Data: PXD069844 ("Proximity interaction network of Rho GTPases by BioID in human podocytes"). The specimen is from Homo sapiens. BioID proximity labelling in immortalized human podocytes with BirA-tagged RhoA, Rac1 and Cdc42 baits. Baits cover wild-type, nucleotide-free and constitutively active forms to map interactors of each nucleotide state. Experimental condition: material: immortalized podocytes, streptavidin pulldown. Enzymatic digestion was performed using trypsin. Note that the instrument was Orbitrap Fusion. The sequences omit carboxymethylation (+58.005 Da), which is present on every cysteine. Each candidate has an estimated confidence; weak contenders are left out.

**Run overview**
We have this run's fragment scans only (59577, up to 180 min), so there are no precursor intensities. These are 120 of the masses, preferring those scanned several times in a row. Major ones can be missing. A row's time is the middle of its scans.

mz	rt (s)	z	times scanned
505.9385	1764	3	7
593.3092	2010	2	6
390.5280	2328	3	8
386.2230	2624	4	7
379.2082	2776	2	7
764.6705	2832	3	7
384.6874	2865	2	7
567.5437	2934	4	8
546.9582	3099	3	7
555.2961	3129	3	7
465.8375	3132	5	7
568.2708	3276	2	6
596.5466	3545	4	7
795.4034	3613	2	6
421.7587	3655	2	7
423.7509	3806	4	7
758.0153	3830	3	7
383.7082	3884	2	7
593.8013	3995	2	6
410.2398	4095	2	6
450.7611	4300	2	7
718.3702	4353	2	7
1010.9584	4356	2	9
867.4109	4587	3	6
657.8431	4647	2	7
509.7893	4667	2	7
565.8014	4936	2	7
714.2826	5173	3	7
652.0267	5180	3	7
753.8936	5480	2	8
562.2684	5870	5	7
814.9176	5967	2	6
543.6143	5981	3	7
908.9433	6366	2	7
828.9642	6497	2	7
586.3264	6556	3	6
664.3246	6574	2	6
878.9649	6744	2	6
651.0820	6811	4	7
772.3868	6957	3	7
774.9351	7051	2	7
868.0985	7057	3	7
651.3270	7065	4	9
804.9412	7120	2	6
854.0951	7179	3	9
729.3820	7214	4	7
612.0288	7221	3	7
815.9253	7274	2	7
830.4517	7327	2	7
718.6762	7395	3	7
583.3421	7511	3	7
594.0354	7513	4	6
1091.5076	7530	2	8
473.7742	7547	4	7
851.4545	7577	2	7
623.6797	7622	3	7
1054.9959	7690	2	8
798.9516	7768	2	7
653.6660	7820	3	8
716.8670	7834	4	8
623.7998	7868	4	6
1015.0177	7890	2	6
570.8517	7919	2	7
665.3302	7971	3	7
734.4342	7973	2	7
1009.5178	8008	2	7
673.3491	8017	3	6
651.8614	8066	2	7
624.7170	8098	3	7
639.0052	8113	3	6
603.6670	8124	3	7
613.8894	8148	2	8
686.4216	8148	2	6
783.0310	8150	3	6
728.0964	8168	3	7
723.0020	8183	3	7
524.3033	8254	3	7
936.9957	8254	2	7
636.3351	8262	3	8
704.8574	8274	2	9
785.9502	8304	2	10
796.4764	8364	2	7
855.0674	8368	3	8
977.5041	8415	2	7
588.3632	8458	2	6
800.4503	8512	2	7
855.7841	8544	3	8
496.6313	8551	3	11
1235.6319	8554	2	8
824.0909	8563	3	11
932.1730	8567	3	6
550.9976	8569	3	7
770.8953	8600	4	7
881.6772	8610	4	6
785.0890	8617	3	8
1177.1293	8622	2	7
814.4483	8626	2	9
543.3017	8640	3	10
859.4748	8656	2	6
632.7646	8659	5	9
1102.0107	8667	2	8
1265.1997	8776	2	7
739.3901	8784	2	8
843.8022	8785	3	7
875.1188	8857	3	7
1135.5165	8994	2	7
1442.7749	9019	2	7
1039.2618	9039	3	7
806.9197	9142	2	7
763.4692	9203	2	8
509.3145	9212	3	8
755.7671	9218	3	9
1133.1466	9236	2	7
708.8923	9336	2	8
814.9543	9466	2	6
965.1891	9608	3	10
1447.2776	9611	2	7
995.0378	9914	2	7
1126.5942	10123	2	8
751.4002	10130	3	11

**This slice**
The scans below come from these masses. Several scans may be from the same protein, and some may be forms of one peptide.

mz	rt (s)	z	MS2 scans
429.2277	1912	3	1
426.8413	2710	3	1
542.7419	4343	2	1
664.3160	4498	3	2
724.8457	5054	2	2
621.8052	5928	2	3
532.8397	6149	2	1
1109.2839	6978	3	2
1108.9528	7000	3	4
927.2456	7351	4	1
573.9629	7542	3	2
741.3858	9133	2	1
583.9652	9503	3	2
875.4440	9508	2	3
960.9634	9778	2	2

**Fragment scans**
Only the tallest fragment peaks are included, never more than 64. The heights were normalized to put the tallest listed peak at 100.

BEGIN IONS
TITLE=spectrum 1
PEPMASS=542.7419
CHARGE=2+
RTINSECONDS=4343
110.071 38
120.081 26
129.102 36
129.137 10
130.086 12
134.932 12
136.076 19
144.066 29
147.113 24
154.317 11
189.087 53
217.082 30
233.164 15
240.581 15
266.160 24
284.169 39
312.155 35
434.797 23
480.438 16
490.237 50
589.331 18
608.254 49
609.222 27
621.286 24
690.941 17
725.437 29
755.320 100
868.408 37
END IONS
First choice: DTLFCYHK, 99%
Protein: RNA cytidine acetyltransferase (NAT10, Q9H0A0)
Assignments:
755.320: y5
189.087: a2
608.254: y4
284.169: y2
110.071: immonium H
868.408: y6
129.102: y1-H2O
312.155: b3-H2O
217.082: b2
120.081: immonium F
147.113: y1
266.160: y2-H2O
136.076: immonium Y
130.086: y1-NH3

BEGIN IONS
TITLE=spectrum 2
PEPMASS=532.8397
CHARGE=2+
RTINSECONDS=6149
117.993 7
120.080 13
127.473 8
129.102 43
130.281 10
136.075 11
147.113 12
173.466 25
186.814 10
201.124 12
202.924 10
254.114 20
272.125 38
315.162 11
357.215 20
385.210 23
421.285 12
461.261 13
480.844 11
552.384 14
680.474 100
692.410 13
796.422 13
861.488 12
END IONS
First choice: [Formyl]-KDLPPLLLK, 35%; K[Formyl]DLPPLLLK, 30%
Protein: RNA cytidine acetyltransferase (NAT10, Q9H0A0), if the peptide is right
Assignments under the best match:
680.474: y6
129.102: a1
272.125: b2
385.210: b3
254.114: b2-H2O
357.215: a3
421.285: int LPPL
147.113: y1

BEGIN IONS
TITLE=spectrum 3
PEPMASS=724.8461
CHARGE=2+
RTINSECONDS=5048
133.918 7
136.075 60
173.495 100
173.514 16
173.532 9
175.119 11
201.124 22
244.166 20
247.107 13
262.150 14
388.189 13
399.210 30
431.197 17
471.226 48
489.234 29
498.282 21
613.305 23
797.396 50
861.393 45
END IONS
First choice: [Gln->pyro-Glu]-QLYTVTM[Oxidation]DVHSR, 99%
Protein: RNA cytidine acetyltransferase (NAT10, Q9H0A0)
Assignments:
136.075: immonium Y
471.226: b4-H2O
861.393: y7
399.210: y3
489.234: b4
613.305: y5
201.124: int TV
498.282: y4
431.197: y7^2
262.150: y2
388.189: b3
175.119: y1

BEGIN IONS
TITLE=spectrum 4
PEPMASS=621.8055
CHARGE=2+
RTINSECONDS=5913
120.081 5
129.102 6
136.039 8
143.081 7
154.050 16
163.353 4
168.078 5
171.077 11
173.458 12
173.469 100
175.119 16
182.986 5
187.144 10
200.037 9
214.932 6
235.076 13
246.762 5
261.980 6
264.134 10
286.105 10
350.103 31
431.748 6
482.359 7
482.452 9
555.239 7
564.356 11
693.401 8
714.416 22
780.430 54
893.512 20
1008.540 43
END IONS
First choice: SM[Oxidation]DLSEYIIR, 99%
Protein: RNA cytidine acetyltransferase (NAT10, Q9H0A0)
Assignments:
780.430: y6
1008.540: y8
350.103: b3
893.512: y7
175.119: y1
235.076: b2
171.077: b2-CH4SO
564.356: y4
286.105: b3-CH4SO
693.401: y5

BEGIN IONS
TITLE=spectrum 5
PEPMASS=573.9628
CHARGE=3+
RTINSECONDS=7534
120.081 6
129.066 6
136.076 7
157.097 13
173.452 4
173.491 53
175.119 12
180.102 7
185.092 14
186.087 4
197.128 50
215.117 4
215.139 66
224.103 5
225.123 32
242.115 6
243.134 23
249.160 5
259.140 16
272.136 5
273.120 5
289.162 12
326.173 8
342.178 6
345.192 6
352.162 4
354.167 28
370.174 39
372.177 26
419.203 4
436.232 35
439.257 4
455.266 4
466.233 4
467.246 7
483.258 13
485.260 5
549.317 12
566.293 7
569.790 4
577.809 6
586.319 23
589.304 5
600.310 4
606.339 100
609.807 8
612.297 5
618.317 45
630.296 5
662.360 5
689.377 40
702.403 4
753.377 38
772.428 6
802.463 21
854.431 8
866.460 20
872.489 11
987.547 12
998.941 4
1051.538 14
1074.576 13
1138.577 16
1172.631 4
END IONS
First choice: EIELPSGQLM[Oxidation]GLFNR, 99%
Protein: RNA cytidine acetyltransferase (NAT10, Q9H0A0)
Assignments:
606.339: y5
215.139: a2
618.317: y11^2
689.377: y6-CH4SO
370.174: int PSGQ
753.377: y6
436.232: y3
225.123: b2-H2O
354.167: b3-H2O
372.177: b3
243.134: b2
586.319: y11-CH4SO^2
802.463: y7-CH4SO
866.460: y7
1138.577: y10
185.092: int PS
1051.538: y9
483.258: int PSGQL
157.097: int PS-CO
1074.576: y10-CH4SO
289.162: y2
175.119: y1
549.317: y4
987.547: y9-CH4SO
609.807: y11-NH3^2
854.431: b8
467.246: b4-H2O
120.081: immonium F
242.115: int PSG
589.304: y5-NH3
272.136: y2-NH3
630.296: int PSGQLM[Oxidation]
224.103: int PSG-H2O
485.260: b4
273.120: int SGQ
186.087: int GQ
569.790: y10^2
419.203: y3-NH3

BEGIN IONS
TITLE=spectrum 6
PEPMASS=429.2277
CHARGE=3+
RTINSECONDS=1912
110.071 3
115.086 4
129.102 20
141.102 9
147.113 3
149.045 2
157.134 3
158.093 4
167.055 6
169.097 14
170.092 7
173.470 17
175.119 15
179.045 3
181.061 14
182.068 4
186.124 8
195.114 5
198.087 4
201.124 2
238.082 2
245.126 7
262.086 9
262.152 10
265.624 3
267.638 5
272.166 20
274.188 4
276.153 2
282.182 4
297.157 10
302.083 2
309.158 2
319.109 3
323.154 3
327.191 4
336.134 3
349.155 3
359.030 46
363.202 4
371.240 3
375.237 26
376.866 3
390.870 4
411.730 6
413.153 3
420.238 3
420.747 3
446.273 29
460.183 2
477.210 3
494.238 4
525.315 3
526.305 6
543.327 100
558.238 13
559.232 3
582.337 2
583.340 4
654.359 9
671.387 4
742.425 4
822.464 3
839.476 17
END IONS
First choice: NM[Oxidation]GKPAQPALSR, 99%
Protein: RNA cytidine acetyltransferase (NAT10, Q9H0A0)
Assignments:
543.327: y5
446.273: y4
375.237: y3
272.166: y5^2
839.476: y8
175.119: y1
169.097: int PA
297.157: int PAQ
262.152: y2
141.102: int PA-CO
654.359: y6-NH3
262.086: b2
186.124: int GK
245.126: y2-NH3
526.305: y5-NH3
411.730: y8-NH3^2
742.425: y7
282.182: int PAL
671.387: y6
198.087: b2-CH4SO
363.202: y7-NH3^2
327.191: y6-H2O^2
158.093: y1-NH3
525.315: y5-H2O
319.109: b3
420.238: y8^2
302.083: b3-NH3
201.124: int LS

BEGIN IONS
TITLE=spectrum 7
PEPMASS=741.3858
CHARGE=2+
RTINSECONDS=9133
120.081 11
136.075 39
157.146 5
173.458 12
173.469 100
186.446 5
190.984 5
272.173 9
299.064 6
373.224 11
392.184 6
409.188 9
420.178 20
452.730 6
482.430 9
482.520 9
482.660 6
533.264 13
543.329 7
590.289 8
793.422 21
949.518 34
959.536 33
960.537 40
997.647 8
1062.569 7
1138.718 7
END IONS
First choice: [Formyl]-LDYLGVSYGLTPR, 90%
Protein: RNA cytidine acetyltransferase (NAT10, Q9H0A0)
Assignments:
136.075: immonium Y
949.518: y9
793.422: y7
420.178: b3
533.264: b4
373.224: y3
272.173: y2
590.289: b5
543.329: y5
392.184: a3

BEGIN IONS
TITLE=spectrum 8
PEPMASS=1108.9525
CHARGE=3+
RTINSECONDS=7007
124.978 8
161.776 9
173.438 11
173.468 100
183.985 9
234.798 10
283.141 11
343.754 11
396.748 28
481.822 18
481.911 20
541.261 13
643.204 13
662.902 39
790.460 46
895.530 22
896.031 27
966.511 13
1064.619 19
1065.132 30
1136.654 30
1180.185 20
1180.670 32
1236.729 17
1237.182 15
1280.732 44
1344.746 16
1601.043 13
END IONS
First choice: ILEGPQQSLSGSPLQPIPASPPPQIPPGLRPR, 90%
Protein: DNA-directed RNA polymerase I subunit RPA34 (POLR1G, O15446)
Assignments:
790.460: y15^2
662.902: y12^2
1136.654: y22^2
396.748: y7^2
896.031: y17^2 iso1
895.530: y17^2
1180.185: y23^2
1064.619: y20^2
1236.729: y24^2
966.511: b9
283.141: int GPQ

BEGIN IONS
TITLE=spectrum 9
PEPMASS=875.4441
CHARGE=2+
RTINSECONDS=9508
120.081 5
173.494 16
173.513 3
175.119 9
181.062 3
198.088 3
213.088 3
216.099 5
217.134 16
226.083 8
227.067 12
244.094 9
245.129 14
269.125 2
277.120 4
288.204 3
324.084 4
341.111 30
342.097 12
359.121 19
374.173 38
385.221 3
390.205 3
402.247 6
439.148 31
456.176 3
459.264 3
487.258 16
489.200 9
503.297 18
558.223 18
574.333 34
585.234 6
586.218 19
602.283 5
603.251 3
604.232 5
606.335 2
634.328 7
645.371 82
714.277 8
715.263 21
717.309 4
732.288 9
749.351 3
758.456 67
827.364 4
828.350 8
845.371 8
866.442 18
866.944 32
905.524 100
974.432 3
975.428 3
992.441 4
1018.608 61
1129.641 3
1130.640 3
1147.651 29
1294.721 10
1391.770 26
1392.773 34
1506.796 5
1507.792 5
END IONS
First choice: QDDPFELFIAATNIR, 99%
Protein: RNA cytidine acetyltransferase (NAT10, Q9H0A0)
Assignments:
905.524: y8
645.371: y6
758.456: y7
1018.608: y9
374.173: int PFE
1392.773: y12 iso1
574.333: y5
866.944: precursor-H2O^2 iso1
439.148: b4-NH3
341.111: b3-H2O
1147.651: y10
1391.770: y12
715.263: b6-NH3
586.218: b5-NH3
359.121: b3
866.442: precursor-H2O^2
503.297: y4
217.134: int PF-CO
487.258: int PFEL
245.129: int PF
227.067: b2-NH3
342.097: b3-NH3
1294.721: y11
175.119: y1
244.094: b2
489.200: int DPFE
732.288: b6
714.277: b6-H2O
226.083: b2-H2O
845.371: b7
828.350: b7-NH3
634.328: int PFELF
402.247: y3
585.234: b5-H2O
120.081: immonium F
1507.792: y13 iso1
1506.796: y13
216.099: a2
992.441: b8
827.364: b7-H2O
277.120: int FE
288.204: y2
390.205: int FEL
385.221: y3-NH3
456.176: b4
975.428: b8-H2O iso1
213.088: int DP
974.432: b8-H2O
1130.640: y10-H2O iso1
1129.641: y10-H2O

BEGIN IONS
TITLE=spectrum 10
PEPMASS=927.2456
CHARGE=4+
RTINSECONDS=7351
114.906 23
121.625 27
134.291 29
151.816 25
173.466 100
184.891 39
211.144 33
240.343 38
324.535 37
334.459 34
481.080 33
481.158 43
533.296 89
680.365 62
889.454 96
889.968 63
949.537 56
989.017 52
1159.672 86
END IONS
First choice: KNQQLKEPEAAGPVGTEPTVETLEPLGVLFPSTTK, 60%
Protein: DNA-directed RNA polymerase I subunit RPA34 (POLR1G, O15446), if the peptide is right
Assignments:
889.454: b17^2
533.296: y5
1159.672: y11
680.365: y6
949.537: y9
211.144: int PL

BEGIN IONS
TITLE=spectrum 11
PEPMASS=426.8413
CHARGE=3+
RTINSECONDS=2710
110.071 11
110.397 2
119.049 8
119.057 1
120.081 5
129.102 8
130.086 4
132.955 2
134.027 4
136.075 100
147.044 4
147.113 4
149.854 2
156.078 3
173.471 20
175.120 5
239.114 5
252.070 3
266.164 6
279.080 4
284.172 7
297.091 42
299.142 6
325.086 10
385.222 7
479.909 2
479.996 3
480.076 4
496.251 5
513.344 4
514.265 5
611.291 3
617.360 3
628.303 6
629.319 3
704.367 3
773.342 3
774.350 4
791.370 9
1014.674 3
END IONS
First choice: YCYYNETHK, 99%
Protein: RNA cytidine acetyltransferase (NAT10, Q9H0A0)
Assignments:
136.075: immonium Y
297.091: a2
110.071: immonium H
325.086: b2
791.370: y6
129.102: y1-H2O
284.172: y2
385.222: y3
628.303: y5
266.164: y2-H2O
514.265: y4
239.114: int TH
496.251: y4-H2O
130.086: y1-NH3
774.350: y6-NH3
147.113: y1

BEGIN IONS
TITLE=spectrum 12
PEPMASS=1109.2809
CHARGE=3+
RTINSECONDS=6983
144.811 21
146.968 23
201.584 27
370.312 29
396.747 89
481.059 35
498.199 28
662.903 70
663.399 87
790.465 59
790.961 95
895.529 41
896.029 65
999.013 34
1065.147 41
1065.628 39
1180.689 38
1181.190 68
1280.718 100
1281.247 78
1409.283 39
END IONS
First choice: ILEGPQQSLSGSPLQPIPASPPPQ[Deamidated]IPPGLRPR, 35%; ILEGPQQSLSGSPLQ[Deamidated]PIPASPPPQIPPGLRPR, 15%
Protein: DNA-directed RNA polymerase I subunit RPA34 (POLR1G, O15446), if the peptide is right
Assignments under the best match:
1280.718: y25^2
790.961: y15^2
396.747: y7^2
663.399: y12^2
1181.190: y23^2 iso1
896.029: y17^2
1065.147: y20^2
1180.689: y23^2

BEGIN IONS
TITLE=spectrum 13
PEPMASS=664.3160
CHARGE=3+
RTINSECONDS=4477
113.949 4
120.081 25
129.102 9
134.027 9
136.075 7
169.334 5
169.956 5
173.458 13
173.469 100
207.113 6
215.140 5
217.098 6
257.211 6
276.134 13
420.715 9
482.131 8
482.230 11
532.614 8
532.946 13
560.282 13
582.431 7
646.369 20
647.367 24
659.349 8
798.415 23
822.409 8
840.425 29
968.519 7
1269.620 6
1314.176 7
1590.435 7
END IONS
First choice: FSCPPNFTAKPPASESPR, 60%
Protein: DNA-directed RNA polymerase I subunit RPA34 (POLR1G, O15446), if the peptide is right
Assignments:
840.425: y8
120.081: immonium F
798.415: y15^2
532.946: y15^3 iso1
420.715: y8^2
659.349: int PNFTAK
532.614: y15^3
822.409: y8-H2O
968.519: y9
207.113: a2
217.098: b2-H2O

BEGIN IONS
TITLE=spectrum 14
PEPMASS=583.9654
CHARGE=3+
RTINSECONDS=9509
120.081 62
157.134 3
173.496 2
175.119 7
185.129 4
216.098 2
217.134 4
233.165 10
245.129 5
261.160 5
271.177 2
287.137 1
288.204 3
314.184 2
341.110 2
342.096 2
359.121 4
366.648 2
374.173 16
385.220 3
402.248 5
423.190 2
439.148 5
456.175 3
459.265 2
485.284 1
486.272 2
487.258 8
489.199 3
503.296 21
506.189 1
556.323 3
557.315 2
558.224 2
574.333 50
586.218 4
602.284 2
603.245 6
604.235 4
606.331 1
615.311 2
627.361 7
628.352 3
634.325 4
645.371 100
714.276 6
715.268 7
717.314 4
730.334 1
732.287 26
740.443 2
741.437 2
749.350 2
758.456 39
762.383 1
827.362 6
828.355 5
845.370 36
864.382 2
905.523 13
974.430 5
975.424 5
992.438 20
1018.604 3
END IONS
The same neutral mass as scan 9, at another charge and at about the same time. The peaks in common include scan 9's y2, y3, y4, y5, y6, y7, y8 and y9.
First choice: QDDPFELFIAATNIR, 99%
Protein: RNA cytidine acetyltransferase (NAT10, Q9H0A0)
Assignments:
645.371: y6
120.081: immonium F
574.333: y5
758.456: y7
845.370: b7
732.287: b6
503.296: y4
992.438: b8
374.173: int PFE
905.523: y8
233.165: int LF-CO
487.258: int PFEL
175.119: y1
627.361: y6-H2O
714.276: b6-H2O
827.362: b7-H2O
603.245: b5
245.129: int PF
402.248: y3
439.148: b4-NH3
261.160: int LF
974.430: b8-H2O
359.121: b3
185.129: int IA
217.134: int PF-CO
634.325: int PFELF
586.218: b5-NH3
288.204: y2
556.323: y5-H2O
385.220: y3-NH3
157.134: int IA-CO
489.199: int DPFE
456.175: b4
1018.604: y9
740.443: y7-H2O
271.177: y2-NH3
341.110: b3-H2O
486.272: y4-NH3
216.098: a2
342.096: b3-NH3
314.184: y6-H2O^2
287.137: int ATN
485.284: y4-H2O

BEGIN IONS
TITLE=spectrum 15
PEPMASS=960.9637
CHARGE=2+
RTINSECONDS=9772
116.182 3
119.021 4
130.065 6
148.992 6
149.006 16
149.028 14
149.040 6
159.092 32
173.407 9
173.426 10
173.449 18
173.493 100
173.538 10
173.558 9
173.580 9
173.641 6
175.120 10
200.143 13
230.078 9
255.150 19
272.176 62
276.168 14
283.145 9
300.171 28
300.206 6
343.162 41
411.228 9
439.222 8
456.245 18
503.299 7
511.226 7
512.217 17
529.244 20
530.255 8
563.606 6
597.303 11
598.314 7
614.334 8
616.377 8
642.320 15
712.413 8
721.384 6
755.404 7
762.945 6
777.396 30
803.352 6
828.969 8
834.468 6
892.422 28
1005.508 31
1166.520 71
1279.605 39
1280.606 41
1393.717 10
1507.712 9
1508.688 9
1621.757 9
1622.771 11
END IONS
First choice: WLNDLLCLDCLNITR, 99%
Protein: RNA cytidine acetyltransferase (NAT10, Q9H0A0)
Assignments:
1166.520: y9
272.176: a2
1280.606: y10 iso1
343.162: int LND
1279.605: y10
159.092: immonium W
1005.508: y8
777.396: y6
300.171: b2
892.422: y7
529.244: b4
456.245: int LNDL
512.217: b4-NH3
642.320: b5
276.168: y2
1622.771: y13 iso1
175.120: y1
1507.712: y12
1621.757: y13
230.078: int ND
614.334: a5
616.377: y5
755.404: b6
503.299: y4
511.226: b4-H2O

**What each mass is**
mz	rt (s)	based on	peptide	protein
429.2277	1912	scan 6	NM[Oxidation]GKPAQPALSR	NAT10
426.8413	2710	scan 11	YCYYNETHK	NAT10
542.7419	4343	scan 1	DTLFCYHK	NAT10
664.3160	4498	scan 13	FSCPPNFTAKPPASESPR (uncertain)	POLR1G, if the peptide is right
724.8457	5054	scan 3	[Gln->pyro-Glu]-QLYTVTM[Oxidation]DVHSR	NAT10
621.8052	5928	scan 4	SM[Oxidation]DLSEYIIR	NAT10
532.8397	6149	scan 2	[Formyl]-KDLPPLLLK (only a guess)	NAT10, if the peptide is right
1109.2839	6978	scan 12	ILEGPQQSLSGSPLQPIPASPPPQ[Deamidated]IPPGLRPR (only a guess)	POLR1G, if the peptide is right
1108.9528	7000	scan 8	ILEGPQQSLSGSPLQPIPASPPPQIPPGLRPR	POLR1G
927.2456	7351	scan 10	KNQQLKEPEAAGPVGTEPTVETLEPLGVLFPSTTK (uncertain)	POLR1G, if the peptide is right
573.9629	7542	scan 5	EIELPSGQLM[Oxidation]GLFNR	NAT10
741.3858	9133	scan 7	[Formyl]-LDYLGVSYGLTPR	NAT10
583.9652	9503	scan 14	QDDPFELFIAATNIR	NAT10
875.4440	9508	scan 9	QDDPFELFIAATNIR	NAT10
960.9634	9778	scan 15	WLNDLLCLDCLNITR	NAT10

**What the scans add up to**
- Scans 1, 3, 4, 5, 6, 7, 9, 11, 14 and 15: 9 peptides of RNA cytidine acetyltransferase (NAT10, Q9H0A0). These scans cover residues 89-112, 159-170, 480-494, 513-520, 706-718, 799-810, 883-897 and 957-966 of its 1025 residues. Scan 2 may belong here too.